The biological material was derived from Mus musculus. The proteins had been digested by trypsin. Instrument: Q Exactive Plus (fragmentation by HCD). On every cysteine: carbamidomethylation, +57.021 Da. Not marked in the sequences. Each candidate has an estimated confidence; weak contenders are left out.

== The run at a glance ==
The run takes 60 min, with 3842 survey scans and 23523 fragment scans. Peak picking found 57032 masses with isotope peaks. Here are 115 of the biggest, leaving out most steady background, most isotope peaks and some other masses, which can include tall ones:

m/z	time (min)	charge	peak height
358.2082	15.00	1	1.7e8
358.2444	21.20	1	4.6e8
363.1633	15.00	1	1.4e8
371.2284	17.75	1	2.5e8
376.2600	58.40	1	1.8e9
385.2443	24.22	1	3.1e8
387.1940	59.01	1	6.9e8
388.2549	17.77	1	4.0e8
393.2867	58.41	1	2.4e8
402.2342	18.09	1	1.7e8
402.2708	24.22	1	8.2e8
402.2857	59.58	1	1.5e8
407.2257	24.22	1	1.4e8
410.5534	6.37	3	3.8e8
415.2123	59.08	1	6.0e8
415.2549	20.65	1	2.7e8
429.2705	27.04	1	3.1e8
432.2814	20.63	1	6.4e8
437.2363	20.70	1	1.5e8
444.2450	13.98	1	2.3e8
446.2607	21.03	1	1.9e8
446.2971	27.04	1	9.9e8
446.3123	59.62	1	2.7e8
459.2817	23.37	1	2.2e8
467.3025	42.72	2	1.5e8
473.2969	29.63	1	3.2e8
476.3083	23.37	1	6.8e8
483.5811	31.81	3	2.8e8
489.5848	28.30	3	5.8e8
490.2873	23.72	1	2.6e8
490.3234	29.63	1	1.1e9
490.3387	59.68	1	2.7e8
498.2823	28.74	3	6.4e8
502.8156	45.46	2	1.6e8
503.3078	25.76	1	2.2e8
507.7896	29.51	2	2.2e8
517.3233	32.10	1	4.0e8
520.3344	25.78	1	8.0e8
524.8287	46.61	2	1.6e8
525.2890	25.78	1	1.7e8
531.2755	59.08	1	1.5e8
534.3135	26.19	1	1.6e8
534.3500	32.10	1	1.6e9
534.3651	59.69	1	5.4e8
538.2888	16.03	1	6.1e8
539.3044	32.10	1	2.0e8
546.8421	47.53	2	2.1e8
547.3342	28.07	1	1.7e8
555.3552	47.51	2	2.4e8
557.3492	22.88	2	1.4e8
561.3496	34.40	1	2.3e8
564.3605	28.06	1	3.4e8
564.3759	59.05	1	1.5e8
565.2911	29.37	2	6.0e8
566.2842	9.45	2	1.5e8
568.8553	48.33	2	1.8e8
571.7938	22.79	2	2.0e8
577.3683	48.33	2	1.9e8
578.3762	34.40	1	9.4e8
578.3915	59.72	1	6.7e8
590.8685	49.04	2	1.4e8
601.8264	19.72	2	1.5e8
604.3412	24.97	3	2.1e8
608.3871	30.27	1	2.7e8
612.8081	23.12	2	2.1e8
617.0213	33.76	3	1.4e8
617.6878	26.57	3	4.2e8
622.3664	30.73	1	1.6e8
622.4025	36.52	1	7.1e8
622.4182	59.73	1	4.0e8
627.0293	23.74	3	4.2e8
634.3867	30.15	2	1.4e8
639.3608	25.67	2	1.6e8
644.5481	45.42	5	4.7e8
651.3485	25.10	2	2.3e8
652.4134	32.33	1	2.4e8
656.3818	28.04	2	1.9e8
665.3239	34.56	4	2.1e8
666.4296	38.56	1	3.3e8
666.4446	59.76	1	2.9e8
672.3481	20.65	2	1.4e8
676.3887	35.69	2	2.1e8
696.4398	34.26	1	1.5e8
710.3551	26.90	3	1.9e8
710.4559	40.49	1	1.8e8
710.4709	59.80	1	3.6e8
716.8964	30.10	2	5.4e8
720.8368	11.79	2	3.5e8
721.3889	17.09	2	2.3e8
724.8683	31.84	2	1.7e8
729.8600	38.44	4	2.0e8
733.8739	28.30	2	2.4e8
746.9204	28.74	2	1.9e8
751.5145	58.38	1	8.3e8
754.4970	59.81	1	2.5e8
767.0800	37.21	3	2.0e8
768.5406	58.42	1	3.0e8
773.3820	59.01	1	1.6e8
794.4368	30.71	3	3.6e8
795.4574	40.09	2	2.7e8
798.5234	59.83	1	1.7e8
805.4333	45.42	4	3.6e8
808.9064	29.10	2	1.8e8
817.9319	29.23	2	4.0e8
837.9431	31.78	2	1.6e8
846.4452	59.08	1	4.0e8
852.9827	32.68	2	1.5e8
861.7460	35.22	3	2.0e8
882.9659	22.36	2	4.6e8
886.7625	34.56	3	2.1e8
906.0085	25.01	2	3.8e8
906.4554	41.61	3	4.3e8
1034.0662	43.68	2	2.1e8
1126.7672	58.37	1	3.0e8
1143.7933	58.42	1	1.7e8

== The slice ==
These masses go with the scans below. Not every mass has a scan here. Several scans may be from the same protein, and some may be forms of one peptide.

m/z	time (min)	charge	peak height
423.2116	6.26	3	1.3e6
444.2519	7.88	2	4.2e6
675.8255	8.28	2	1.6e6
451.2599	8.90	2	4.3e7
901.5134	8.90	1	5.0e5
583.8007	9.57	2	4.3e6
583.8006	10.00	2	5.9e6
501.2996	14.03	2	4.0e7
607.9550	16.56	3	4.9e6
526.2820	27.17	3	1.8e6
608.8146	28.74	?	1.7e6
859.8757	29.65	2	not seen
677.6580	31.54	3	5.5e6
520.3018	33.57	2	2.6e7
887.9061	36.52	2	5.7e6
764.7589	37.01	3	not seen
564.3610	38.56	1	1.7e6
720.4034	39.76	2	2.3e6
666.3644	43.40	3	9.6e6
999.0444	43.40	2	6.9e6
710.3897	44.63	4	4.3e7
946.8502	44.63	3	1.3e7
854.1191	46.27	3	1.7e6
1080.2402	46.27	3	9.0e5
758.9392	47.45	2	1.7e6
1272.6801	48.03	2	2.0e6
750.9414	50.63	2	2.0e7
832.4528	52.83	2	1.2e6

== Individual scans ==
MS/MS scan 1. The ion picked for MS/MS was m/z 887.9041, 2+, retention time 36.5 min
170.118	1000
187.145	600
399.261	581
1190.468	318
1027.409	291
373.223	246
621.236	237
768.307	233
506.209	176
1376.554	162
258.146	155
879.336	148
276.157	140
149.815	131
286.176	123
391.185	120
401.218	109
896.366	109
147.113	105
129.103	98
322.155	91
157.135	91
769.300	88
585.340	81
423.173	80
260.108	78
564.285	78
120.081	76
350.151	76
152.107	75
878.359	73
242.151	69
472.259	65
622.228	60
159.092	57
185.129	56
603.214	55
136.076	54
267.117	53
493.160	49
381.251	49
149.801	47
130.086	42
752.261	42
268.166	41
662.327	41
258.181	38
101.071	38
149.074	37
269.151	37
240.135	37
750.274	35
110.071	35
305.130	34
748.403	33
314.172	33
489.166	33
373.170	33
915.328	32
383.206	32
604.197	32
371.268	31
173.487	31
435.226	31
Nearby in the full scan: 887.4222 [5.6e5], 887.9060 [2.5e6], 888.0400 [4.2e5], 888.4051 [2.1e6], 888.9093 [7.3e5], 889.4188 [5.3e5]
What each peak is:
m/z 147.113: y1 +K
m/z 276.157: y2 +E
m/z 391.185: y3 +D
m/z 506.209: y4 +D
m/z 621.236: y5 +D
m/z 768.307: y6 +F
m/z 896.366: y7 +Q
m/z 1027.409: y8 +M
m/z 1190.468: y9 +Y
m/z 1376.554: y10 +W
m/z 185.129: b2 +LA
m/z 399.261: b3 +K(hib)
m/z 585.340: b4 +W
m/z 748.403: b5 +Y
m/z 129.103: y1-H2O
m/z 130.086: y1-NH3
m/z 258.146: y2-H2O
m/z 373.170: y3-H2O
m/z 878.359: y7-H2O
m/z 879.336: y7-NH3
m/z 381.251: b3-H2O
m/z 157.135: a2
m/z 371.268: a3
m/z 258.181: int. AK(hib)-CO
m/z 260.108: int. MQ
m/z 286.176: int. AK(hib)
m/z 322.155: int. WY-CO
m/z 350.151: int. WY
m/z 373.223: int. K(hib)W-CO
m/z 401.218: int. K(hib)W
m/z 423.173: int. YMQ
m/z 472.259: int. AK(hib)W
m/z 493.160: int. FDDD
m/z 564.285: int. K(hib)WY
m/z 101.071: immonium Q
m/z 120.081: immonium F
m/z 136.076: immonium Y
m/z 159.092: immonium W
Likeliest peptide: LAK(hib)WYMQFDDDEK [0.90]
Source protein: AP-2 complex subunit sigma (Ap2s1, P62743)

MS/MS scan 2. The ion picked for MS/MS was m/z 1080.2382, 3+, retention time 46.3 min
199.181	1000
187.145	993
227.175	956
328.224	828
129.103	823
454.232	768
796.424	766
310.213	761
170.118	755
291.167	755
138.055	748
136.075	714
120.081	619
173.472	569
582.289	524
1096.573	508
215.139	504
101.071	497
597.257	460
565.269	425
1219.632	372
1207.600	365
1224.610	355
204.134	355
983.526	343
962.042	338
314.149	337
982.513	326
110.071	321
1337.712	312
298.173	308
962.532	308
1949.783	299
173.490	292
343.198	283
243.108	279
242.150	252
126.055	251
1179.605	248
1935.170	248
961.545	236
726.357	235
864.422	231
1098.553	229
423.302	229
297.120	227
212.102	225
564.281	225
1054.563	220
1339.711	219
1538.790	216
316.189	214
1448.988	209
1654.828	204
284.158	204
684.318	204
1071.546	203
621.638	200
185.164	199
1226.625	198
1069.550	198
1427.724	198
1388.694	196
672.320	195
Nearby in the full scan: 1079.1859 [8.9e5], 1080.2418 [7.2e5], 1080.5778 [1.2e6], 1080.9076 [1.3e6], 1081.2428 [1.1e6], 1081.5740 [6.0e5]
What each peak is:
m/z 204.134: y2 +GK
m/z 291.167: y3 +S
m/z 454.232: y4 +Y
m/z 582.289: y5 +Q
m/z 796.424: y6 +K(hib)
m/z 982.513: y8 +SV
m/z 1096.573: y9 +N
m/z 1224.610: y10 +Q
m/z 1337.712: y11 +L
m/z 227.175: b2 +II
m/z 328.224: b3 +T
m/z 129.103: y1-H2O
m/z 564.281: y5-H2O
m/z 565.269: y5-NH3
m/z 1207.600: y10-NH3
m/z 310.213: b3-H2O
m/z 423.302: b4-H2O
m/z 199.181: a2
m/z 187.145: int. IT-CO
m/z 215.139: int. IT
m/z 242.150: int. QI
m/z 243.108: int. QN
m/z 314.149: int. QNA
m/z 316.189: int. TIT
m/z 343.198: int. K(hib)Q
m/z 101.071: immonium Q
m/z 136.075: immonium Y
Likeliest peptide: IITITGTQDQIQNAQYLLQNSVK(hib)QYSGK [0.40]
Source protein: Heterogeneous nuclear ribonucleoprotein K (Hnrnpk, P61979), if the peptide is right

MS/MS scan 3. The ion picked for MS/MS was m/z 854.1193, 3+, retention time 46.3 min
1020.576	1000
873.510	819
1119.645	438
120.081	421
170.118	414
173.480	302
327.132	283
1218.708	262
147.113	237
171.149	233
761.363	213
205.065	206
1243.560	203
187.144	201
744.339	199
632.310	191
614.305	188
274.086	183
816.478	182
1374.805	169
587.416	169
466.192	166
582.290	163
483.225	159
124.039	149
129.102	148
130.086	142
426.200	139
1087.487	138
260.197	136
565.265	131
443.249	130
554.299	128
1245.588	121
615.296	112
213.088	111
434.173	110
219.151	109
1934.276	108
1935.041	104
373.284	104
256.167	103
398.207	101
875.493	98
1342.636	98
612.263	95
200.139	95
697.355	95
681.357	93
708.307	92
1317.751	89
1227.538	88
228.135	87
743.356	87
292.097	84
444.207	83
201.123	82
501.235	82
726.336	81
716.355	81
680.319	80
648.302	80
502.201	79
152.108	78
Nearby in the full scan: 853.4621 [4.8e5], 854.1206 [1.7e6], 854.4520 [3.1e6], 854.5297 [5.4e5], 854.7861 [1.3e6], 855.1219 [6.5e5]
What each peak is:
m/z 147.113: y1 +K
m/z 260.197: y2 +I
m/z 373.284: y3 +L
m/z 187.144: y3++
m/z 587.416: y4 +K(hib)
m/z 816.478: y6 +ND
m/z 873.510: y7 +G
m/z 1020.576: y8 +F
m/z 1119.645: y9 +V
m/z 1218.708: y10 +V
m/z 1374.805: y12 +GV
m/z 205.065: b2 +GM(ox)
m/z 292.097: b3 +S
m/z 632.310: b6 +LNL
m/z 761.363: b7 +E
m/z 1087.487: b10 +PDN
m/z 1243.560: b12 +VG
m/z 1342.636: b13 +V
m/z 129.102: y1-H2O
m/z 130.086: y1-NH3
m/z 274.086: b3-H2O
m/z 502.201: b5-NH3
m/z 614.305: b6-H2O
m/z 697.355: b7-CH4SO
m/z 200.139: int. LN-CO
m/z 201.123: int. SL
m/z 213.088: int. PD
m/z 228.135: int. LN
m/z 256.167: int. VGV
m/z 327.132: int. PDN
m/z 426.200: int. PDNV
m/z 443.249: int. DK(hib)L
m/z 483.225: int. PDNVG
m/z 501.235: int. GNDK(hib)
m/z 582.290: int. PDNVGV
m/z 120.081: immonium F
Likeliest peptide: GM(ox)SLNLEPDNVGVVVFGNDK(hib)LIK [0.90]
Source protein: ATP synthase F(1) complex subunit alpha, mitochondrial (Atp5f1a, Q03265)

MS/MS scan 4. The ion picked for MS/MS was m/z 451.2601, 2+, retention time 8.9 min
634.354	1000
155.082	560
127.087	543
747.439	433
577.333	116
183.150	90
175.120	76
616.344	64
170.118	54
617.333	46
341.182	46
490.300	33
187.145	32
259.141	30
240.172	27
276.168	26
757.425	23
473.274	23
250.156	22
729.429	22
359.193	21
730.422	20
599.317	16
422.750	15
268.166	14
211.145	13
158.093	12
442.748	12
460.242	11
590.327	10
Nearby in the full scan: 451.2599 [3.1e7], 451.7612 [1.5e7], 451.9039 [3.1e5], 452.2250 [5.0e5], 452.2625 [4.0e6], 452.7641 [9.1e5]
What each peak is:
m/z 175.120: y1 +R
m/z 276.168: y2 +T
m/z 490.300: y3 +K(hib)
m/z 577.333: y4 +S
m/z 634.354: y5 +G
m/z 747.439: y6 +I
m/z 422.750: y7++ +P
m/z 155.082: b2 +GP
m/z 268.166: b3 +I
m/z 158.093: y1-NH3
m/z 259.141: y2-NH3
m/z 473.274: y3-NH3
m/z 616.344: y5-H2O
m/z 617.333: y5-NH3
m/z 729.429: y6-H2O
m/z 250.156: b3-H2O
m/z 127.087: a2
m/z 240.172: a3
m/z 442.748: p-NH3++
m/z 183.150: int. PI-CO
m/z 211.145: int. PI
m/z 341.182: int. GSK(hib)-H2O
m/z 359.193: int. GSK(hib)
m/z 460.242: int. GSK(hib)T
Likeliest peptide: GPIGSK(hib)TR [0.90]
Source protein: ATP synthase F(1) complex subunit alpha, mitochondrial (Atp5f1a, Q03265)

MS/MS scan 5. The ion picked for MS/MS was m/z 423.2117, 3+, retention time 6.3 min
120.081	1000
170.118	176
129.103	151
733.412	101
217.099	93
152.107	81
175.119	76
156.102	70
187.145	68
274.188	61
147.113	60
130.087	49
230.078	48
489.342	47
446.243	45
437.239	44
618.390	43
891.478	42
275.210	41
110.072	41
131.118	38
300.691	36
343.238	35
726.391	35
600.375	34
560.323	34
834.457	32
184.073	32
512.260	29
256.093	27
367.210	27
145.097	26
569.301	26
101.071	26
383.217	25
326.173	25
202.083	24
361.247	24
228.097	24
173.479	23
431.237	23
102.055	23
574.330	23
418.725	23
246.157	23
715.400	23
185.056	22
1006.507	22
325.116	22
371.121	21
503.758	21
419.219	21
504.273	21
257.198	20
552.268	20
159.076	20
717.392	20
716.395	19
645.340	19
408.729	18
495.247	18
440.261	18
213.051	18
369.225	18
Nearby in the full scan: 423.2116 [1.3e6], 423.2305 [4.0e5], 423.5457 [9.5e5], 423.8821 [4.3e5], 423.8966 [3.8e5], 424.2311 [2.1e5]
What each peak is:
m/z 147.113: y1 +K
m/z 275.210: y2 +K
m/z 489.342: y3 +K(hib)
m/z 618.390: y4 +E
m/z 733.412: y5 +D
m/z 367.210: y5++
m/z 834.457: y6 +T
m/z 891.478: y7 +G
m/z 446.243: y7++
m/z 1006.507: y8 +D
m/z 503.758: y8++
m/z 129.103: y1-H2O
m/z 130.087: y1-NH3
m/z 257.198: y2-H2O
m/z 600.375: y4-H2O
m/z 300.691: y4-H2O++
m/z 715.400: y5-H2O
m/z 716.395: y5-NH3
m/z 408.729: y6-H2O++
m/z 437.239: y7-H2O++
m/z 495.247: y8-NH3++
m/z 552.268: y9-NH3++
m/z 159.076: int. GT
m/z 202.083: int. ND-CO
m/z 230.078: int. ND
m/z 343.238: int. K(hib)K
m/z 102.055: immonium E
m/z 120.081: immonium F
Likeliest peptide: FNDGTDEK(hib)KK [0.65]; or FNDGTDEKK(hib)K [0.20]
Same sequence; the site is what is uncertain.
Source protein: ATP synthase F(1) complex subunit alpha, mitochondrial (Atp5f1a, Q03265)

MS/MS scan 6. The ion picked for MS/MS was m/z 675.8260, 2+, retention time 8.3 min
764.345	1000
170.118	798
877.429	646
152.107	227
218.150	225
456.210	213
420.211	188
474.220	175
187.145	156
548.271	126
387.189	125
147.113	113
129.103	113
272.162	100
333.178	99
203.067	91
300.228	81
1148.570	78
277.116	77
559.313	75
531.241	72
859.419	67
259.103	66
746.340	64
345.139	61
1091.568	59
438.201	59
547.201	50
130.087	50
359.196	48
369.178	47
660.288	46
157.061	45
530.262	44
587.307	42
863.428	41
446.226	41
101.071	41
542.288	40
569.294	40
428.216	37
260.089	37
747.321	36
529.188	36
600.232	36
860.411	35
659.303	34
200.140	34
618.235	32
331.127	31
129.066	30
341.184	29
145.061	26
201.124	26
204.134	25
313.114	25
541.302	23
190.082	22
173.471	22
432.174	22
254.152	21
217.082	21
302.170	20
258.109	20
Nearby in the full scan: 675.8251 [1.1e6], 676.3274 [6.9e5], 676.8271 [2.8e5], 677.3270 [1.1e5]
What each peak is:
m/z 147.113: y1 +K
m/z 218.150: y2 +A
m/z 333.178: y3 +D
m/z 420.211: y4 +S
m/z 548.271: y5 +Q
m/z 764.345: y7 +SE
m/z 877.429: y8 +I
m/z 1091.568: y9 +K(hib)
m/z 203.067: b2 +SD
m/z 260.089: b3 +G
m/z 474.220: b4 +K(hib)
m/z 587.307: b5 +I
m/z 129.103: y1-H2O
m/z 130.087: y1-NH3
m/z 200.140: y2-H2O
m/z 201.124: y2-NH3
m/z 530.262: y5-H2O
m/z 531.241: y5-NH3
m/z 659.303: y6-H2O
m/z 660.288: y6-NH3
m/z 746.340: y7-H2O
m/z 747.321: y7-NH3
m/z 859.419: y8-H2O
m/z 860.411: y8-NH3
m/z 456.210: b4-H2O
m/z 569.294: b5-H2O
m/z 446.226: a4
m/z 559.313: a5
m/z 217.082: int. SE
m/z 258.109: int. EQ
m/z 272.162: int. GK(hib)
m/z 313.114: int. QSD-H2O
m/z 331.127: int. QSD
m/z 387.189: int. DGK(hib)
m/z 432.174: int. SEQS
m/z 101.071: immonium Q
Likeliest peptide: SDGK(hib)ISEQSDAK [0.90]
Source protein: ATP synthase F(1) complex subunit alpha, mitochondrial (Atp5f1a, Q03265)

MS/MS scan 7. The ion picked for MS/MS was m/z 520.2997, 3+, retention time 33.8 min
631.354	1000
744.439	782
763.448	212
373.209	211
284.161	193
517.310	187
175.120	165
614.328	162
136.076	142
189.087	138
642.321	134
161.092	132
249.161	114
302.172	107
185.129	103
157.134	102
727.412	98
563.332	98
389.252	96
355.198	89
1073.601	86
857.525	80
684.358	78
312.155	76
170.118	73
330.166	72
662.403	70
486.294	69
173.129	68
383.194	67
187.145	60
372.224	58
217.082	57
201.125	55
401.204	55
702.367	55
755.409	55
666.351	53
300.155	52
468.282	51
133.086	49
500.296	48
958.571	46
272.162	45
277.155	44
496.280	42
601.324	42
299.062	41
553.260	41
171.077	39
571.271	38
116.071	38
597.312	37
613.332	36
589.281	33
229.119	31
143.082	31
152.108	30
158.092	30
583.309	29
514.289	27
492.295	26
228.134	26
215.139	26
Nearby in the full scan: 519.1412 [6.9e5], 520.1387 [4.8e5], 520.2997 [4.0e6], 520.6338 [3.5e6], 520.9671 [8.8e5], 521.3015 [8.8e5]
What each peak is:
m/z 175.120: y1 +R
m/z 389.252: y2 +K(hib)
m/z 517.310: y3 +Q
m/z 631.354: y4 +N
m/z 744.439: y5 +I
m/z 857.525: y6 +I
m/z 958.571: y7 +T
m/z 1073.601: y8 +D
m/z 189.087: b2 +TS
m/z 302.172: b3 +I
m/z 373.209: b4 +A
m/z 486.294: b5 +I
m/z 601.324: b6 +D
m/z 702.367: b7 +T
m/z 158.092: y1-NH3
m/z 372.224: y2-NH3
m/z 614.328: y4-NH3
m/z 727.412: y5-NH3
m/z 171.077: b2-H2O
m/z 284.161: b3-H2O
m/z 355.198: b4-H2O
m/z 468.282: b5-H2O
m/z 583.309: b6-H2O
m/z 684.358: b7-H2O
m/z 161.092: a2
m/z 157.134: int. IA-CO
m/z 173.129: int. SI-CO
m/z 185.129: int. IA
m/z 187.145: int. TI-CO
m/z 201.125: int. SI
m/z 215.139: int. TI
m/z 217.082: int. DT
m/z 228.134: int. IN
m/z 229.119: int. ID
m/z 272.162: int. SIA
m/z 300.155: int. AID
m/z 312.155: int. IDT-H2O
m/z 330.166: int. IDT
m/z 401.204: int. AIDT
Likeliest peptide: TSIAIDTIINQK(hib)R [0.90]
Source protein: ATP synthase F(1) complex subunit alpha, mitochondrial (Atp5f1a, Q03265)

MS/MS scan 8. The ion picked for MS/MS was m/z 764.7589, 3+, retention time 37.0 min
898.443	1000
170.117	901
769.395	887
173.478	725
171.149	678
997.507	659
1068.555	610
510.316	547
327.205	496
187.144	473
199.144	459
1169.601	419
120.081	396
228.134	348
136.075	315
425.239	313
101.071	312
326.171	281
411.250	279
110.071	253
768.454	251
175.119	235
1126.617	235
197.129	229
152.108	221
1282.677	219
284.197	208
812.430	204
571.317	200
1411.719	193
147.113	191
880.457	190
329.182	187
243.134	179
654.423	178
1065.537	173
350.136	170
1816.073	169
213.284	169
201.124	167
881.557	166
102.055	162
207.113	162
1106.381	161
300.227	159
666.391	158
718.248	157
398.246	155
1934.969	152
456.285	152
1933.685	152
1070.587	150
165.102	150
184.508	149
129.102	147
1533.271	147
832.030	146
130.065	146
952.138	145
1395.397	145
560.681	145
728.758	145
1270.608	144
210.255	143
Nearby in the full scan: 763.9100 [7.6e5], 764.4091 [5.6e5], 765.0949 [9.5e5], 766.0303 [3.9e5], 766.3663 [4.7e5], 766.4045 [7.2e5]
What each peak is:
m/z 175.119: y1 +R
m/z 411.250: y3 +HV
m/z 510.316: y4 +V
m/z 769.395: y7 +GSD
m/z 898.443: y8 +E
m/z 997.507: y9 +V
m/z 1068.555: y10 +A
m/z 1169.601: y11 +T
m/z 1282.677: y12 +L
m/z 1411.719: y13 +E
m/z 199.144: b2 +VV
m/z 327.205: b3 +Q
m/z 654.423: b5 +LK(hib)
m/z 768.454: b6 +N
m/z 881.557: b7 +L
m/z 171.149: a2
m/z 228.134: int. VQ
m/z 243.134: int. LE
m/z 329.182: int. K(hib)N
m/z 456.285: int. QLK(hib)
m/z 101.071: immonium Q
m/z 102.055: immonium E
m/z 110.071: immonium H
Likeliest peptide: VVQLK(hib)NLELTAVEGSDVHVR [0.90]
Source protein: Enoyl-[acyl-carrier-protein] reductase, mitochondrial (Mecr, Q9DCS3)

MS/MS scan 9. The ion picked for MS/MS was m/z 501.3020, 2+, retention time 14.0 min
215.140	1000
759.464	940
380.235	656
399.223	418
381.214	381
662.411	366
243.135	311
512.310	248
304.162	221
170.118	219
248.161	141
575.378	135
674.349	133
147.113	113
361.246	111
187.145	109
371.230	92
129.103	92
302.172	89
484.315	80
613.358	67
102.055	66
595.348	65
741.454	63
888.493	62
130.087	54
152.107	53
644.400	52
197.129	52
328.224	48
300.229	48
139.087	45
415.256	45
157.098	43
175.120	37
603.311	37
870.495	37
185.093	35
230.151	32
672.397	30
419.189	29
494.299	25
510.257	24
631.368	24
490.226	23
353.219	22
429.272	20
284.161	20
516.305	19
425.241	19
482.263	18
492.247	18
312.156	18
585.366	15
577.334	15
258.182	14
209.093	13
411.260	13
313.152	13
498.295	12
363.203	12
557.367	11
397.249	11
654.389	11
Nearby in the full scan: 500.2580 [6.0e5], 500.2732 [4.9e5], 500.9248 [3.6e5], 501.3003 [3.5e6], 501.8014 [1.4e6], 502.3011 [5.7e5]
What each peak is:
m/z 147.113: y1 +K
m/z 248.161: y2 +T
m/z 361.246: y3 +I
m/z 575.378: y4 +K(hib)
m/z 662.411: y5 +S
m/z 759.464: y6 +P
m/z 380.235: y6++
m/z 243.135: b2 +LE
m/z 129.103: y1-H2O
m/z 130.087: y1-NH3
m/z 230.151: y2-H2O
m/z 557.367: y4-H2O
m/z 644.400: y5-H2O
m/z 741.454: y6-H2O
m/z 371.230: y6-H2O++
m/z 870.495: y7-H2O
m/z 215.140: a2
m/z 157.098: int. PS-CO
m/z 185.093: int. PS
m/z 284.161: int. SK(hib)-H2O
m/z 300.229: int. K(hib)I-CO
m/z 302.172: int. SK(hib)
m/z 328.224: int. K(hib)I
m/z 381.214: int. PSK(hib)-H2O
m/z 397.249: int. SK(hib)I-H2O
m/z 399.223: int. PSK(hib)
m/z 411.260: int. K(hib)IT-H2O
m/z 415.256: int. SK(hib)I
m/z 429.272: int. K(hib)IT
m/z 512.310: int. PSK(hib)I
m/z 516.305: int. SK(hib)IT
m/z 613.358: int. PSK(hib)IT
m/z 102.055: immonium E
Likeliest peptide: LEPSK(hib)ITK [0.90]
Source protein: ATP synthase F(1) complex subunit alpha, mitochondrial (Atp5f1a, Q03265)

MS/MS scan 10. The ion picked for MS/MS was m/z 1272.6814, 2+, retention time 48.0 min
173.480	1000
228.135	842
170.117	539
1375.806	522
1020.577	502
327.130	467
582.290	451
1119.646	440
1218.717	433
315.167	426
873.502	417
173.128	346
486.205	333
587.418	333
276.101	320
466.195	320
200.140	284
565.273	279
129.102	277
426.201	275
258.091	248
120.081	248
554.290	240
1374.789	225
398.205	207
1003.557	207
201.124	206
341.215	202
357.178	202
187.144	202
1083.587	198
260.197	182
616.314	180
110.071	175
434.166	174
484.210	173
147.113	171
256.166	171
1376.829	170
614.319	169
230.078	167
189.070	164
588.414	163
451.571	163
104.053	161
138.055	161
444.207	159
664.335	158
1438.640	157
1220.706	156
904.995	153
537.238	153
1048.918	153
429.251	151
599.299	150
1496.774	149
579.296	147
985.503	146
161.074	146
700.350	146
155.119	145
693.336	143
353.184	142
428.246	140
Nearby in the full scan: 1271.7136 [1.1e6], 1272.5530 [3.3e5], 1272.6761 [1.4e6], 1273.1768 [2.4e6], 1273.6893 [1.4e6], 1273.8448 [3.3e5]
Against scan 3, this peptide measures about 15.99 Da lighter. The peaks in common include that scan's y1, y2, y4, y7, y8, y9, y10 and y12. Moved by the same mass: scan 3's b3 to 276.101, b6 to 616.314.
What each peak is:
m/z 147.113: y1 +K
m/z 260.197: y2 +I
m/z 587.418: y4 +K(hib)L
m/z 873.502: y7 +GND
m/z 1020.577: y8 +F
m/z 1119.646: y9 +V
m/z 1218.717: y10 +V
m/z 1374.789: y12 +GV
m/z 189.070: b2 +GM
m/z 276.101: b3 +S
m/z 616.314: b6 +LNL
m/z 129.102: y1-H2O
m/z 1003.557: y8-NH3
m/z 258.091: b3-H2O
m/z 486.205: b5-NH3
m/z 161.074: a2
m/z 256.166: int. VGV
m/z 315.167: int. SLN
m/z 327.130: int. PDN
m/z 357.178: int. NLE
m/z 426.201: int. PDNV
m/z 434.166: int. FGND
m/z 444.207: int. NDK(hib)
m/z 582.290: int. PDNVGV
m/z 104.053: immonium M
m/z 120.081: immonium F
Likeliest peptide: GMSLNLEPDNVGVVVFGNDK(hib)LIK [0.70]; or GMSLNLEPDNVGVVVFGNDKLIK(hib) [0.20]
Same sequence; the site is what is uncertain.
Source protein: ATP synthase F(1) complex subunit alpha, mitochondrial (Atp5f1a, Q03265)

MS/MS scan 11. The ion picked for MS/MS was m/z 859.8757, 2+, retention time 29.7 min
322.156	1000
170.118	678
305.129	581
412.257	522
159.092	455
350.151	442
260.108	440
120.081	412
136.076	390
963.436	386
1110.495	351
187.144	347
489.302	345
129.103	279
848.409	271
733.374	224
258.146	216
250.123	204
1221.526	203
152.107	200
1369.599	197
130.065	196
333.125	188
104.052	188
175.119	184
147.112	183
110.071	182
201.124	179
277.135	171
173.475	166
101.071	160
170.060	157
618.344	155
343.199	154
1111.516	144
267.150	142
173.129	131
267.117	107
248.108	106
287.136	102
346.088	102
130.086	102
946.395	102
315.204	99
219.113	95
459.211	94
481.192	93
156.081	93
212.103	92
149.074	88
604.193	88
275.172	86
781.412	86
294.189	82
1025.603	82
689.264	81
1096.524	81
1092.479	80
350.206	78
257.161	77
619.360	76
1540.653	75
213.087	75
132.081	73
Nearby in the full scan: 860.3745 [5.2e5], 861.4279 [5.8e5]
What each peak is:
m/z 147.112: y1 +K
m/z 275.172: y2 +Q
m/z 489.302: y3 +K(hib)
m/z 618.344: y4 +E
m/z 733.374: y5 +D
m/z 848.409: y6 +D
m/z 963.436: y7 +D
m/z 1110.495: y8 +F
m/z 1369.599: y10 +MQ
m/z 350.151: b2 +WY
m/z 481.192: b3 +M
m/z 129.103: y1-H2O
m/z 130.086: y1-NH3
m/z 257.161: y2-H2O
m/z 258.146: y2-NH3
m/z 946.395: y7-NH3
m/z 1092.479: y8-H2O
m/z 1221.526: y9-NH3
m/z 322.156: a2
m/z 260.108: int. MQ
m/z 315.204: int. K(hib)Q-CO
m/z 343.199: int. K(hib)Q
m/z 346.088: int. DDD
m/z 459.211: int. DEK(hib)
m/z 101.071: immonium Q
m/z 104.052: immonium M
m/z 120.081: immonium F
m/z 136.076: immonium Y
m/z 159.092: immonium W
Likeliest peptide: WYMQFDDDEK(hib)QK [0.90]
Source protein: AP-2 complex subunit sigma (Ap2s1, P62743)

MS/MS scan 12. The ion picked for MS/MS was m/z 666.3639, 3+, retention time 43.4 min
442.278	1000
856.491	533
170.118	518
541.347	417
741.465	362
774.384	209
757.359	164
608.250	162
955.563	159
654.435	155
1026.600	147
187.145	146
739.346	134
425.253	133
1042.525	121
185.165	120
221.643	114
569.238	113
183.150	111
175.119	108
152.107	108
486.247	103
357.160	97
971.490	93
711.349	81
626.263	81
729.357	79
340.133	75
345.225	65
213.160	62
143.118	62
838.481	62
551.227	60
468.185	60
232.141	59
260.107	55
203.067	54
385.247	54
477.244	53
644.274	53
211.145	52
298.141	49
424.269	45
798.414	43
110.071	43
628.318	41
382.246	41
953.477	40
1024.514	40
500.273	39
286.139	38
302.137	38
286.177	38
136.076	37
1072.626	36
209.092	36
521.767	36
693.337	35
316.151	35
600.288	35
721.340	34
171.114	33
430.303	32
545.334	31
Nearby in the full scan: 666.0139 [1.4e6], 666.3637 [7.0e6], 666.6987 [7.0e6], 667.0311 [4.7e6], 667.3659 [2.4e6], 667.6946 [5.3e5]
What each peak is:
m/z 175.119: y1 +R
m/z 232.141: y2 +G
m/z 345.225: y3 +I
m/z 442.278: y4 +P
m/z 221.643: y4++
m/z 541.347: y5 +V
m/z 654.435: y6 +L
m/z 741.465: y7 +S
m/z 856.491: y8 +D
m/z 955.563: y9 +V
m/z 1026.600: y10 +A
m/z 644.274: b6
m/z 757.359: b7 +I
m/z 971.490: b8 +K(hib)
m/z 486.247: b8++
m/z 1042.525: b9 +A
m/z 521.767: b9++
m/z 424.269: y4-H2O
m/z 425.253: y4-NH3
m/z 838.481: y8-H2O
m/z 209.092: b2-H2O
m/z 340.133: b3-H2O
m/z 569.238: b5-H2O
m/z 626.263: b6-H2O
m/z 739.346: b7-H2O
m/z 953.477: b8-H2O
m/z 477.244: b8-H2O++
m/z 1024.514: b9-H2O
m/z 729.357: a7
m/z 143.118: int. GI-CO
m/z 171.114: int. GI
m/z 183.150: int. PI-CO
m/z 185.165: int. LV-CO
m/z 203.067: int. DS
m/z 211.145: int. PI
m/z 213.160: int. LV
m/z 260.107: int. MQ
m/z 286.139: int. AVD
m/z 286.177: int. K(hib)A
m/z 298.141: int. DSL-H2O
m/z 302.137: int. VDS
m/z 316.151: int. DSL
m/z 357.160: int. PMQ
m/z 385.247: int. GIK(hib)
m/z 500.273: int. K(hib)AVD
m/z 628.318: int. PMQTGI
Likeliest peptide: EPMQTGIK(hib)AVDSLVPIGR [0.85]; or EPMQTGLK(hib)AVDSLVPIGR [0.05]
These differ only by I and L, which have the same mass.
Source protein: ATP synthase F(1) complex subunit alpha, mitochondrial (Atp5f1a, Q03265)

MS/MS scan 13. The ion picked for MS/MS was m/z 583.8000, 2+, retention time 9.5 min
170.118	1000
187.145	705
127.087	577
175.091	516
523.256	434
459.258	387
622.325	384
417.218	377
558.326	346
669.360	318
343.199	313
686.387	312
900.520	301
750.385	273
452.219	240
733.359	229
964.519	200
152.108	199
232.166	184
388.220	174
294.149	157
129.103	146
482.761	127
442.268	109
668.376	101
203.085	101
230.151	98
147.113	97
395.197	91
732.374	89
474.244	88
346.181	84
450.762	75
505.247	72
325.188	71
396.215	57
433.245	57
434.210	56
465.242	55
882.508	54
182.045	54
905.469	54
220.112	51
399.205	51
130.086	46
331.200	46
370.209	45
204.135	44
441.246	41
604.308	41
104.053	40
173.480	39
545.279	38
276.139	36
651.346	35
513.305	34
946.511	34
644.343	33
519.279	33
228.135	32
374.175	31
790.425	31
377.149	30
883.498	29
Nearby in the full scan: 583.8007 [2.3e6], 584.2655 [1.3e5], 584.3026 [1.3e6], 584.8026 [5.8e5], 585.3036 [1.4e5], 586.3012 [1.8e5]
What each peak is:
m/z 147.113: y1 +K
m/z 294.149: y2 +M(ox)
m/z 395.197: y3 +T
m/z 452.219: y4 +G
m/z 523.256: y5 +A
m/z 622.325: y6 +V
m/z 750.385: y7 +Q
m/z 964.519: y8 +K(hib)
m/z 482.761: y8++
m/z 203.085: b2 +AM
m/z 417.218: b3 +K(hib)
m/z 545.279: b4 +Q
m/z 644.343: b5 +V
m/z 129.103: y1-H2O
m/z 130.086: y1-NH3
m/z 230.151: y2-CH4SO
m/z 276.139: y2-H2O
m/z 331.200: y3-CH4SO
m/z 388.220: y4-CH4SO
m/z 434.210: y4-H2O
m/z 459.258: y5-CH4SO
m/z 505.247: y5-H2O
m/z 558.326: y6-CH4SO
m/z 604.308: y6-H2O
m/z 686.387: y7-CH4SO
m/z 732.374: y7-H2O
m/z 733.359: y7-NH3
m/z 900.520: y8-CH4SO
m/z 946.511: y8-H2O
m/z 450.762: y8-CH4SO++
m/z 474.244: y8-NH3++
m/z 399.205: b3-H2O
m/z 175.091: a2
m/z 228.135: int. VAG
m/z 377.149: int. AGTM(ox)
m/z 442.268: int. K(hib)QV
m/z 513.305: int. K(hib)QVA
m/z 104.053: immonium M
Likeliest peptide: AMK(hib)QVAGTM(ox)K [0.90]
Source protein: ATP synthase F(1) complex subunit alpha, mitochondrial (Atp5f1a, Q03265)

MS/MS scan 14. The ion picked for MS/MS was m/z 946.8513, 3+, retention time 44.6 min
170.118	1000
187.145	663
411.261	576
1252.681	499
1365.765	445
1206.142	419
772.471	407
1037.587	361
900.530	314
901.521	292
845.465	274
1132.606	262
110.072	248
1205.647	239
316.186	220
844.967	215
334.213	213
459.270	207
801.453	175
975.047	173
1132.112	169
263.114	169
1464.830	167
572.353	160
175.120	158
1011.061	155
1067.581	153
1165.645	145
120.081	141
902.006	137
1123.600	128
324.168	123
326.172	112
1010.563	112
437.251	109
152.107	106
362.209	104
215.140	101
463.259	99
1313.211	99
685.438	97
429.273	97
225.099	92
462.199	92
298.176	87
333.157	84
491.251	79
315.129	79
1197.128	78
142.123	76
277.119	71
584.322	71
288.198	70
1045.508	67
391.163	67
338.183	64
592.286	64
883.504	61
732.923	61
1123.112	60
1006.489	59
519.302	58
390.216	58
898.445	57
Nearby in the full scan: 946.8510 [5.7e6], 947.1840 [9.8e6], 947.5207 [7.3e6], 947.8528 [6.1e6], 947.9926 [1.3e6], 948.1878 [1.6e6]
What each peak is:
m/z 175.120: y1 +R
m/z 459.270: y4 +GNI
m/z 572.353: y5 +L
m/z 685.438: y6 +L
m/z 772.471: y7 +S
m/z 900.530: y8 +Q
m/z 1037.587: y9 +H
m/z 519.302: y9++
m/z 1165.645: y10 +Q
m/z 1252.681: y11 +S
m/z 1365.765: y12 +I
m/z 1464.830: y13 +V
m/z 732.923: y13++
m/z 801.453: y14++ +H
m/z 844.967: y15++ +S
m/z 901.521: y16++ +L
m/z 975.047: y17++ +F
m/z 1010.563: y18++ +A
m/z 1067.581: y19++ +N
m/z 1132.112: y20++ +E
m/z 1205.647: y21++ +F
m/z 215.140: b2 +IT
m/z 429.273: b3 +K(hib)
m/z 883.504: y8-NH3
m/z 1123.112: y20-H2O++
m/z 1123.600: y20-NH3++
m/z 1197.128: y21-NH3++
m/z 411.261: b3-H2O
m/z 1132.606: b9-H2O
m/z 187.145: a2
m/z 225.099: int. SH
m/z 277.119: int. FE
m/z 298.176: int. TK(hib)-H2O
m/z 315.129: int. ENA
m/z 316.186: int. TK(hib)
m/z 324.168: int. SHV
m/z 333.157: int. NAF
m/z 334.213: int. K(hib)F-CO
m/z 338.183: int. LSH
m/z 362.209: int. K(hib)F
m/z 391.163: int. FEN
m/z 437.251: int. LSHV
m/z 462.199: int. FENA
m/z 463.259: int. TK(hib)F
m/z 491.251: int. K(hib)FE
m/z 110.072: immonium H
m/z 120.081: immonium F
m/z 845.465: y15++ iso1
m/z 1011.061: y18++ iso1
m/z 1206.142: y21++ iso1
Likeliest peptide: ITK(hib)FENAFLSHVISQHQSLLGNIR [0.90]
Source protein: ATP synthase F(1) complex subunit alpha, mitochondrial (Atp5f1a, Q03265)

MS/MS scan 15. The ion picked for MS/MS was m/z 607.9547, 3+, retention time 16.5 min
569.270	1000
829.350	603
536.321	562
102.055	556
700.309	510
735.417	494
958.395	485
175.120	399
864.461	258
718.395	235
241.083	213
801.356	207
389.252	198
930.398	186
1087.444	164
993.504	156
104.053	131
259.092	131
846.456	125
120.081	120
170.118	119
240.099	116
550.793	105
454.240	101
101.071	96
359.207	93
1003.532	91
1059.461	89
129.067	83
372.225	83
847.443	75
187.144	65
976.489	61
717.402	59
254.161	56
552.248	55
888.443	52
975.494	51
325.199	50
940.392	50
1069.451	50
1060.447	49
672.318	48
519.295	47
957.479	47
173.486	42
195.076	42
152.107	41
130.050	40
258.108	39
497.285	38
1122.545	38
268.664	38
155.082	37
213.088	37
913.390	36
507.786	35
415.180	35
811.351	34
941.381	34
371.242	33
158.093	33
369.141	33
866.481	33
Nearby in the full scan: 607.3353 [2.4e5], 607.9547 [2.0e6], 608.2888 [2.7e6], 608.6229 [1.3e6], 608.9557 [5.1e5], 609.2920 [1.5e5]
What each peak is:
m/z 175.120: y1 +R
m/z 389.252: y2 +K(hib)
m/z 536.321: y3 +F
m/z 268.664: y3++
m/z 735.417: y5 +QA
m/z 864.461: y6 +E
m/z 993.504: y7 +E
m/z 1122.545: y8 +E
m/z 254.161: b2 +RP
m/z 325.199: b3 +A
m/z 454.240: b4 +E
m/z 569.270: b5 +D
m/z 700.309: b6 +M
m/z 829.350: b7 +E
m/z 415.180: b7++
m/z 958.395: b8 +E
m/z 1087.444: b9 +E
m/z 158.093: y1-NH3
m/z 371.242: y2-H2O
m/z 372.225: y2-NH3
m/z 519.295: y3-NH3
m/z 718.395: y5-NH3
m/z 846.456: y6-H2O
m/z 975.494: y7-H2O
m/z 552.248: b5-NH3
m/z 940.392: b8-H2O
m/z 672.318: a6
m/z 801.356: a7
m/z 930.398: a8
m/z 240.099: int. EQ-H2O
m/z 241.083: int. EE-H2O
m/z 258.108: int. EQ
m/z 259.092: int. EE
m/z 101.071: immonium Q
m/z 102.055: immonium E
m/z 104.053: immonium M
m/z 120.081: immonium F
m/z 976.489: y7-H2O iso1
Likeliest peptide: RPAEDMEEEQAFK(hib)R [0.90]
Source protein: Heterogeneous nuclear ribonucleoprotein K (Hnrnpk, P61979)

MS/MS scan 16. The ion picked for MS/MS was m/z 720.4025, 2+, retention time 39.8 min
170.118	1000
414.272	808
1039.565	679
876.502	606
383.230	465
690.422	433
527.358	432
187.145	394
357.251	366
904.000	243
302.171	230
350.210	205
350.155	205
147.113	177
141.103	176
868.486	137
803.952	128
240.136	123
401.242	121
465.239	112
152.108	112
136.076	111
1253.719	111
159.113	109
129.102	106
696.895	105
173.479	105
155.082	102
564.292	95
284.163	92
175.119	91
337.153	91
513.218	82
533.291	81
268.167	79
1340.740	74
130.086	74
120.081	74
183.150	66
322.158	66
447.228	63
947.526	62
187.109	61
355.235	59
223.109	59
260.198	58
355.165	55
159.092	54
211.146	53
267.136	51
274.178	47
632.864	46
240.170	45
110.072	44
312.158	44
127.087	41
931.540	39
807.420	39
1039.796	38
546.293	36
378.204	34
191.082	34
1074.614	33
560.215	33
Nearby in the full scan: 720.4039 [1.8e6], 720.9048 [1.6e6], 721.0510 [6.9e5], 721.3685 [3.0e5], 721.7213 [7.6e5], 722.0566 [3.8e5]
What each peak is:
m/z 147.113: y1 +K
m/z 260.198: y2 +L
m/z 357.251: y3 +P
m/z 414.272: y4 +G
m/z 527.358: y5 +L
m/z 690.422: y6 +Y
m/z 876.502: y7 +W
m/z 1039.565: y8 +Y
m/z 1340.740: y10 +SK(hib)
m/z 187.109: b2 +VS
m/z 401.242: b3 +K(hib)
m/z 129.102: y1-H2O
m/z 130.086: y1-NH3
m/z 383.230: b3-H2O
m/z 546.293: b4-H2O
m/z 159.113: a2
m/z 127.087: int. GP-CO
m/z 155.082: int. GP
m/z 183.150: int. PL-CO
m/z 211.146: int. PL
m/z 268.167: int. LGP
m/z 274.178: int. SK(hib)-CO
m/z 284.163: int. SK(hib)-H2O
m/z 302.171: int. SK(hib)
m/z 350.210: int. K(hib)Y-CO
m/z 378.204: int. K(hib)Y
m/z 447.228: int. SK(hib)Y-H2O
m/z 465.239: int. SK(hib)Y
m/z 513.218: int. YWY
m/z 136.076: immonium Y
m/z 159.092: immonium W
Likeliest peptide: VSK(hib)YWYLGPLK [0.90]
Source protein: Acylglycerol kinase, mitochondrial (Agk, Q9ESW4)

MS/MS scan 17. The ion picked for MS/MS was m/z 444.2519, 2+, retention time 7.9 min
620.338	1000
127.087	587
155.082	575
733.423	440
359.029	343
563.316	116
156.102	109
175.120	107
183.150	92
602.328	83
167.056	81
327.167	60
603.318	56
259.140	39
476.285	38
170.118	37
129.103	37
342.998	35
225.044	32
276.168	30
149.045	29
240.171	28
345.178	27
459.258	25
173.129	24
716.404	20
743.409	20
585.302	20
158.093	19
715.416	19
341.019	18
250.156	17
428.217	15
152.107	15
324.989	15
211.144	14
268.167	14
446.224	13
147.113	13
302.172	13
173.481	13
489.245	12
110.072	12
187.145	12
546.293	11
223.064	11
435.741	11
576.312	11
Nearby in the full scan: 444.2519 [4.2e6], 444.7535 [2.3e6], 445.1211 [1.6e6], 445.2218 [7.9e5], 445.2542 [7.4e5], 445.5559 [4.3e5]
Compared with scan 4, this peptide measures about 14.02 Da lighter. Recurring here: scan 4's b2, b3, y1 and y2. Moved by the same mass: scan 4's y3 to 476.285, y4 to 563.316, y5 to 620.338, y6 to 733.423.
What each peak is:
m/z 175.120: y1 +R
m/z 276.168: y2 +T
m/z 476.285: y3 +K(lac)
m/z 563.316: y4 +S
m/z 620.338: y5 +G
m/z 733.423: y6 +I
m/z 155.082: b2 +GP
m/z 268.167: b3 +I
m/z 158.093: y1-NH3
m/z 259.140: y2-NH3
m/z 459.258: y3-NH3
m/z 546.293: y4-NH3
m/z 602.328: y5-H2O
m/z 603.318: y5-NH3
m/z 715.416: y6-H2O
m/z 250.156: b3-H2O
m/z 127.087: a2
m/z 240.171: a3
m/z 435.741: p-NH3++
m/z 183.150: int. PI-CO
m/z 211.144: int. PI
m/z 302.172: int. K(lac)T
m/z 327.167: int. GSK(lac)-H2O
m/z 345.178: int. GSK(lac)
m/z 446.224: int. GSK(lac)T
Likeliest peptide: GPIGSK(lac)TR [0.75]
Source protein: ATP synthase F(1) complex subunit alpha, mitochondrial (Atp5f1a, Q03265), if the peptide is right

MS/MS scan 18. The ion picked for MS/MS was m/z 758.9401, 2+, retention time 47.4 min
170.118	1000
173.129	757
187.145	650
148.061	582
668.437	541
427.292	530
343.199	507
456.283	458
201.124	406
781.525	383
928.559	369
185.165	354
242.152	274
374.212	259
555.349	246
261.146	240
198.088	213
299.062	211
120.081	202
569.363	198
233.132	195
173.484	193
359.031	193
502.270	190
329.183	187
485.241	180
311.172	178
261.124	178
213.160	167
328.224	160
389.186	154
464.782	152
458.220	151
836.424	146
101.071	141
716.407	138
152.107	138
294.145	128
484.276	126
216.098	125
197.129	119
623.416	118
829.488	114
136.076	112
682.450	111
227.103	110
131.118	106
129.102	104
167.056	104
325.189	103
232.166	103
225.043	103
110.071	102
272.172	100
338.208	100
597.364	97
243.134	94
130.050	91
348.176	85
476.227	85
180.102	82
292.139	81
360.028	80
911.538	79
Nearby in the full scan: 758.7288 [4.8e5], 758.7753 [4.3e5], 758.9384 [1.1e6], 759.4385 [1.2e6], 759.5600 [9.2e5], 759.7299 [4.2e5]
What each peak is:
m/z 148.061: y1 +E
m/z 261.146: y2 +L
m/z 348.176: y3 +S
m/z 476.227: y4 +Q
m/z 213.160: b2 +VL
m/z 427.292: b3 +K(hib)
m/z 555.349: b4 +Q
m/z 668.437: b5 +L
m/z 781.525: b6 +L
m/z 928.559: b7 +M(ox)
m/z 464.782: b7++
m/z 130.050: y1-H2O
m/z 243.134: y2-H2O
m/z 458.220: y4-H2O
m/z 911.538: b7-NH3
m/z 185.165: a2
m/z 311.172: int. LQS-H2O
m/z 329.183: int. LQS
m/z 374.212: int. LLM(ox)
m/z 389.186: int. M(ox)LQ
m/z 456.283: int. LK(hib)Q
m/z 502.270: int. QLLM(ox)
m/z 569.363: int. LK(hib)QL
m/z 101.071: immonium Q
Likeliest peptide: VLK(hib)QLLM(ox)LQSLE [0.90]
Source protein: AP-2 complex subunit sigma (Ap2s1, P62743)

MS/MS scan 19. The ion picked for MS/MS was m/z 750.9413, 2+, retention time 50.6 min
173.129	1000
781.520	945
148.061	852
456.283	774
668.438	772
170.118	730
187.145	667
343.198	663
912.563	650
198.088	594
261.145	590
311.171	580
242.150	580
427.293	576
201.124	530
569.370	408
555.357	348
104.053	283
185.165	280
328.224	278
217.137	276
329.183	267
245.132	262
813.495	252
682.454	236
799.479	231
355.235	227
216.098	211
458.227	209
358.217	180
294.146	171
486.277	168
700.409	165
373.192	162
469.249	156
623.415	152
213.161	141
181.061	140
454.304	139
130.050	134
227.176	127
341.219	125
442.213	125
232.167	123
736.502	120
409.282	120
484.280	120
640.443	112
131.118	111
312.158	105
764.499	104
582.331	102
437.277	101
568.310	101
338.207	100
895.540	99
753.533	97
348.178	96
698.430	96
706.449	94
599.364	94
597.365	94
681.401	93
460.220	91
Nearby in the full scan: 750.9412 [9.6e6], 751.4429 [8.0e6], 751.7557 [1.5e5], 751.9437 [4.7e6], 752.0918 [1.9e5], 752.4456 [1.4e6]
Relative to scan 18, this peptide measures about 16.00 Da lighter. Shared peaks include scan 18's b2, b3, b4, b5, b6, y1, y2 and y3. Moved by the same mass: that scan's b7 to 912.563.
What each peak is:
m/z 148.061: y1 +E
m/z 261.145: y2 +L
m/z 348.178: y3 +S
m/z 213.161: b2 +VL
m/z 427.293: b3 +K(hib)
m/z 555.357: b4 +Q
m/z 668.438: b5 +L
m/z 781.520: b6 +L
m/z 912.563: b7 +M
m/z 130.050: y1-H2O
m/z 458.227: y4-H2O
m/z 409.282: b3-H2O
m/z 764.499: b6-NH3
m/z 895.540: b7-NH3
m/z 185.165: a2
m/z 640.443: a5
m/z 311.171: int. LQS-H2O
m/z 329.183: int. LQS
m/z 355.235: int. QLL
m/z 358.217: int. LLM
m/z 373.192: int. MLQ
m/z 456.283: int. LK(hib)Q
m/z 460.220: int. MLQS
m/z 486.277: int. QLLM
m/z 569.370: int. LK(hib)QL
m/z 104.053: immonium M
Likeliest peptide: VLK(hib)QLLMLQSLE [0.90]
Source protein: AP-2 complex subunit sigma (Ap2s1, P62743)

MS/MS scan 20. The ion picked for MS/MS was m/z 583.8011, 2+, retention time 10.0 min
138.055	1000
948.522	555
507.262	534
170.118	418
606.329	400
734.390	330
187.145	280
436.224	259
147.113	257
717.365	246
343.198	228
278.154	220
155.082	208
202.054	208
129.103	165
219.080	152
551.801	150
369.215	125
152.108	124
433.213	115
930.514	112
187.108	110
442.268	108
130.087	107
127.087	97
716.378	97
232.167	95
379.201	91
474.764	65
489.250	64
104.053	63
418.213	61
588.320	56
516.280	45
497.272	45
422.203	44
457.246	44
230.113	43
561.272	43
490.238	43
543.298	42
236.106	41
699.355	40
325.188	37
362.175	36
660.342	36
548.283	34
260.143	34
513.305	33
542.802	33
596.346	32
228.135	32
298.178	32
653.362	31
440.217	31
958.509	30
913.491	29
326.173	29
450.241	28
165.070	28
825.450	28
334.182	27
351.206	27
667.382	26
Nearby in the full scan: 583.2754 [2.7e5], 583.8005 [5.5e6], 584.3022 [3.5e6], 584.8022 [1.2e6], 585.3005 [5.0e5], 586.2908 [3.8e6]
What each peak is:
m/z 147.113: y1 +K
m/z 278.154: y2 +M
m/z 379.201: y3 +T
m/z 436.224: y4 +G
m/z 507.262: y5 +A
m/z 606.329: y6 +V
m/z 734.390: y7 +Q
m/z 948.522: y8 +K(hib)
m/z 474.764: y8++
m/z 548.283: y9++ +M(ox)
m/z 219.080: b2 +AM(ox)
m/z 433.213: b3 +K(hib)
m/z 561.272: b4 +Q
m/z 660.342: b5 +V
m/z 129.103: y1-H2O
m/z 130.087: y1-NH3
m/z 260.143: y2-H2O
m/z 362.175: y3-NH3
m/z 418.213: y4-H2O
m/z 489.250: y5-H2O
m/z 490.238: y5-NH3
m/z 588.320: y6-H2O
m/z 716.378: y7-H2O
m/z 717.365: y7-NH3
m/z 930.514: y8-H2O
m/z 516.280: y9-CH4SO++
m/z 155.082: b2-CH4SO
m/z 369.215: b3-CH4SO
m/z 497.272: b4-CH4SO
m/z 596.346: b5-CH4SO
m/z 667.382: b6-CH4SO
m/z 825.450: b8-CH4SO
m/z 551.801: p-CH4SO++
m/z 228.135: int. QV
m/z 230.113: int. AGT
m/z 343.198: int. K(hib)Q
m/z 442.268: int. K(hib)QV
m/z 513.305: int. K(hib)QVA
m/z 104.053: immonium M
Likeliest peptide: AM(ox)K(hib)QVAGTMK [0.90]
Source protein: ATP synthase F(1) complex subunit alpha, mitochondrial (Atp5f1a, Q03265)

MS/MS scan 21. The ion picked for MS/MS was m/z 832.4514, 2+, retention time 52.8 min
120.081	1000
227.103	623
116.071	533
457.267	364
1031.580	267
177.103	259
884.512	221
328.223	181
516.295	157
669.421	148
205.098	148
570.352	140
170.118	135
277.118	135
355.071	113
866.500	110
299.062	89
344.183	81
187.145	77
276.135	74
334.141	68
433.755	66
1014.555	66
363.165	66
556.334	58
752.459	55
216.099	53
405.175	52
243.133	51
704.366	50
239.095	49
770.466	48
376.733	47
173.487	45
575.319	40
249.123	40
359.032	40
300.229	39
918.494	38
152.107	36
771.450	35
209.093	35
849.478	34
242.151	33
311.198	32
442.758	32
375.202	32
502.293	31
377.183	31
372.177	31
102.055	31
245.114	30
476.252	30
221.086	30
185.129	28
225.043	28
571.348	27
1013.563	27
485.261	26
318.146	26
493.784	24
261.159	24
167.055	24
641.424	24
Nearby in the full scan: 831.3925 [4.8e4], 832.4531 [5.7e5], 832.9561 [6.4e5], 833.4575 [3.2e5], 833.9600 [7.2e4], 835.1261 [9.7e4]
What each peak is:
m/z 116.071: y1 +P
m/z 245.114: y2 +E
m/z 328.223: b2 +LK(hib)
m/z 457.267: b3 +E
m/z 570.352: b4 +I
m/z 669.421: b5 +V
m/z 770.466: b6 +T
m/z 884.512: b7 +N
m/z 442.758: b7++
m/z 1031.580: b8 +F
m/z 516.295: b8++
m/z 227.103: y2-H2O
m/z 311.198: b2-NH3
m/z 752.459: b6-H2O
m/z 866.500: b7-H2O
m/z 433.755: b7-H2O++
m/z 1013.563: b8-H2O
m/z 1014.555: b8-NH3
m/z 300.229: a2
m/z 641.424: a5
m/z 177.103: int. GF-CO
m/z 185.129: int. LA
m/z 205.098: int. GF
m/z 216.099: int. TN
m/z 242.151: int. LAG
m/z 243.133: int. EI
m/z 249.123: int. FE-CO
m/z 261.159: int. FL
m/z 276.135: int. AGF
m/z 277.118: int. FE
m/z 334.141: int. GFE
m/z 344.183: int. K(hib)E
m/z 363.165: int. TNF
m/z 375.202: int. NFL
m/z 405.175: int. AGFE
m/z 476.252: int. TNFL
m/z 556.334: int. K(hib)EIV
m/z 102.055: immonium E
m/z 120.081: immonium F
Likeliest peptide: LK(hib)EIVTNFLAGFEP [0.90]
Source protein: ATP synthase F(1) complex subunit alpha, mitochondrial (Atp5f1a, Q03265)

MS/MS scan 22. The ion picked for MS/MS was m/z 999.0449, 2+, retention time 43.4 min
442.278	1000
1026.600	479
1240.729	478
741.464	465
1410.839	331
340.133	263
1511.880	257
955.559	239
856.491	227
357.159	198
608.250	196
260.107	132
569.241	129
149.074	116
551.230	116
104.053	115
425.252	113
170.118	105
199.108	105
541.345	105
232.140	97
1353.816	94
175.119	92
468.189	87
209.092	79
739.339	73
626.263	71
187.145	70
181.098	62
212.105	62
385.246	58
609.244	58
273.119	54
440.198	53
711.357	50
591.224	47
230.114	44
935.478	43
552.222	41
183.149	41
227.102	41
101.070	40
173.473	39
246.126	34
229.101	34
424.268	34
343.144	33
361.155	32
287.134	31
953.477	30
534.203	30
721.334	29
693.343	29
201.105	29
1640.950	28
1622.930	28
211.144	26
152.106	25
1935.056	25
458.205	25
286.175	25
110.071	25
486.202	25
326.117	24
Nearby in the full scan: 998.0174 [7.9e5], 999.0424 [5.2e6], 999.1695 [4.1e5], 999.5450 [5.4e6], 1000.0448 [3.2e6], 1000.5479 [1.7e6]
The same neutral mass as scan 12, in a different charge state and at about the same time. The peaks in common include that scan's y1, y2, y4, y5, y7, y8, y9 and y10.
What each peak is:
m/z 175.119: y1 +R
m/z 232.140: y2 +G
m/z 442.278: y4 +PI
m/z 541.345: y5 +V
m/z 741.464: y7 +SL
m/z 856.491: y8 +D
m/z 955.559: y9 +V
m/z 1026.600: y10 +A
m/z 1240.729: y11 +K(hib)
m/z 1353.816: y12 +I
m/z 1410.839: y13 +G
m/z 1511.880: y14 +T
m/z 227.102: b2 +EP
m/z 486.202: b4 +MQ
m/z 424.268: y4-H2O
m/z 425.252: y4-NH3
m/z 1622.930: y15-NH3
m/z 209.092: b2-H2O
m/z 340.133: b3-H2O
m/z 468.189: b4-H2O
m/z 569.241: b5-H2O
m/z 626.263: b6-H2O
m/z 739.339: b7-H2O
m/z 953.477: b8-H2O
m/z 199.108: a2
m/z 458.205: a4
m/z 183.149: int. PI-CO
m/z 201.105: int. PM-CO
m/z 211.144: int. PI
m/z 212.105: int. QT-H2O
m/z 229.101: int. PM
m/z 230.114: int. QT
m/z 260.107: int. MQ
m/z 286.175: int. K(hib)A
m/z 287.134: int. QTG
m/z 343.144: int. MQT-H2O
m/z 357.159: int. PMQ
m/z 361.155: int. MQT
m/z 385.246: int. GIK(hib)
m/z 101.070: immonium Q
m/z 104.053: immonium M
Likeliest peptide: EPMQTGIK(hib)AVDSLVPIGR [0.85]; or EPMQTGLK(hib)AVDSLVPIGR [0.05]
These differ only by I and L, which have the same mass.
Source protein: ATP synthase F(1) complex subunit alpha, mitochondrial (Atp5f1a, Q03265)

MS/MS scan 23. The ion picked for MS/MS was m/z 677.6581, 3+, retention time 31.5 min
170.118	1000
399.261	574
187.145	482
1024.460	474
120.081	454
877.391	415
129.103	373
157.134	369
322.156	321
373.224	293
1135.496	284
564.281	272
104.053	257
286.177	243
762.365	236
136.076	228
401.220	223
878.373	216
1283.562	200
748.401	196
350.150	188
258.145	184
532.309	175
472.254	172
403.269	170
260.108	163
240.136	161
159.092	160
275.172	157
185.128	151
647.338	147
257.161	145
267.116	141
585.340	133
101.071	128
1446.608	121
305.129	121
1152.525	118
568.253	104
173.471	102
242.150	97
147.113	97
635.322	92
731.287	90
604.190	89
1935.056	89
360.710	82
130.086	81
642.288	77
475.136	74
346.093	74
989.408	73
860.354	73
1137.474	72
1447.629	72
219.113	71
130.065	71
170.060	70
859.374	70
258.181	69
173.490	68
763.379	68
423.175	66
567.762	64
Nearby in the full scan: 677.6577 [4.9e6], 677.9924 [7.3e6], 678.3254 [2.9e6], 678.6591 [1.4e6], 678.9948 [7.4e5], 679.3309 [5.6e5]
Compared with scan 1, this peptide measures about 256.16 Da heavier. The peaks in common include scan 1's b2, b3, b4, b5 and y1. Shifted by that mass: scan 1's y2 to 532.309 (y4 here), y3 to 647.338 (y5 here), y4 to 762.365 (y6 here), y5 to 877.391 (y7 here), y6 to 1024.460 (y8 here).
What each peak is:
m/z 147.113: y1 +K
m/z 275.172: y2 +Q
m/z 403.269: y3 +K
m/z 532.309: y4 +E
m/z 647.338: y5 +D
m/z 762.365: y6 +D
m/z 877.391: y7 +D
m/z 1024.460: y8 +F
m/z 1152.525: y9 +Q
m/z 1283.562: y10 +M
m/z 642.288: y10++
m/z 185.128: b2 +LA
m/z 399.261: b3 +K(hib)
m/z 585.340: b4 +W
m/z 748.401: b5 +Y
m/z 129.103: y1-H2O
m/z 130.086: y1-NH3
m/z 257.161: y2-H2O
m/z 258.145: y2-NH3
m/z 859.374: y7-H2O
m/z 1135.496: y9-NH3
m/z 567.762: y9-H2O++
m/z 568.253: y9-NH3++
m/z 157.134: a2
m/z 258.181: int. AK(hib)-CO
m/z 260.108: int. MQ
m/z 286.177: int. AK(hib)
m/z 322.156: int. WY-CO
m/z 350.150: int. WY
m/z 373.224: int. K(hib)W-CO
m/z 401.220: int. K(hib)W
m/z 472.254: int. AK(hib)W
m/z 564.281: int. K(hib)WY
m/z 635.322: int. AK(hib)WY
m/z 101.071: immonium Q
m/z 104.053: immonium M
m/z 120.081: immonium F
m/z 136.076: immonium Y
m/z 159.092: immonium W
Likeliest peptide: LAK(hib)WYMQFDDDEKQK [0.90]
Source protein: AP-2 complex subunit sigma (Ap2s1, P62743)

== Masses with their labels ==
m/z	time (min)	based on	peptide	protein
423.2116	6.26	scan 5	FNDGTDEK(hib)KK (site uncertain)	Atp5f1a
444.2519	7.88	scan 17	GPIGSK(lac)TR (uncertain)	Atp5f1a, if the peptide is right
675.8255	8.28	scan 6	SDGK(hib)ISEQSDAK	Atp5f1a
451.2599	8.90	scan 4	GPIGSK(hib)TR	Atp5f1a
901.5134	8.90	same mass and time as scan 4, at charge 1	GPIGSK(hib)TR	Atp5f1a
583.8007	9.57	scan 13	AMK(hib)QVAGTM(ox)K	Atp5f1a
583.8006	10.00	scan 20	AM(ox)K(hib)QVAGTMK	Atp5f1a
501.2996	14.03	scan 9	LEPSK(hib)ITK	Atp5f1a
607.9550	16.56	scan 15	RPAEDMEEEQAFK(hib)R	Hnrnpk
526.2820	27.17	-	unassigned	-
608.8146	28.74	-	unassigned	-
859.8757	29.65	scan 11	WYMQFDDDEK(hib)QK	Ap2s1
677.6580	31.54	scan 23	LAK(hib)WYMQFDDDEKQK	Ap2s1
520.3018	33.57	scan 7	TSIAIDTIINQK(hib)R	Atp5f1a
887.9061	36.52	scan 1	LAK(hib)WYMQFDDDEK	Ap2s1
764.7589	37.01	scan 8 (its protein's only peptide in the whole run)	VVQLK(hib)NLELTAVEGSDVHVR	Mecr (rests on one peptide)
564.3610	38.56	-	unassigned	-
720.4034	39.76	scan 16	VSK(hib)YWYLGPLK	Agk
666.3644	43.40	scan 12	EPMQTGIK(hib)AVDSLVPIGR	Atp5f1a
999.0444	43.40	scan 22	EPMQTGIK(hib)AVDSLVPIGR	Atp5f1a
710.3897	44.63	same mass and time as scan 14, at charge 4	ITK(hib)FENAFLSHVISQHQSLLGNIR	Atp5f1a
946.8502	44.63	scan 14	ITK(hib)FENAFLSHVISQHQSLLGNIR	Atp5f1a
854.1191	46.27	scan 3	GM(ox)SLNLEPDNVGVVVFGNDK(hib)LIK	Atp5f1a
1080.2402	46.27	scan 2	IITITGTQDQIQNAQYLLQNSVK(hib)QYSGK (only a guess)	Hnrnpk, if the peptide is right
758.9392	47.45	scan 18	VLK(hib)QLLM(ox)LQSLE	Ap2s1
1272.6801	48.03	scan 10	GMSLNLEPDNVGVVVFGNDK(hib)LIK (site uncertain)	Atp5f1a
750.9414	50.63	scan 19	VLK(hib)QLLMLQSLE	Ap2s1
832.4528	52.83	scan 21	LK(hib)EIVTNFLAGFEP	Atp5f1a

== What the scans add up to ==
- Scans 1, 11, 18, 19 and 23: 4 peptides of AP-2 complex subunit sigma (Ap2s1, P62743). These scans cover residues 16-30 and 131-142 of its 142 residues.
- Scans 3, 4, 5, 6, 7, 9, 10, 12, 13, 14, 20, 21 and 22: 10 peptides of ATP synthase F(1) complex subunit alpha, mitochondrial (Atp5f1a, Q03265). These scans cover residues 104-126, 162-169, 187-204, 219-241, 425-434 and 499-553 of its 553 residues. Scan 17 may belong here too.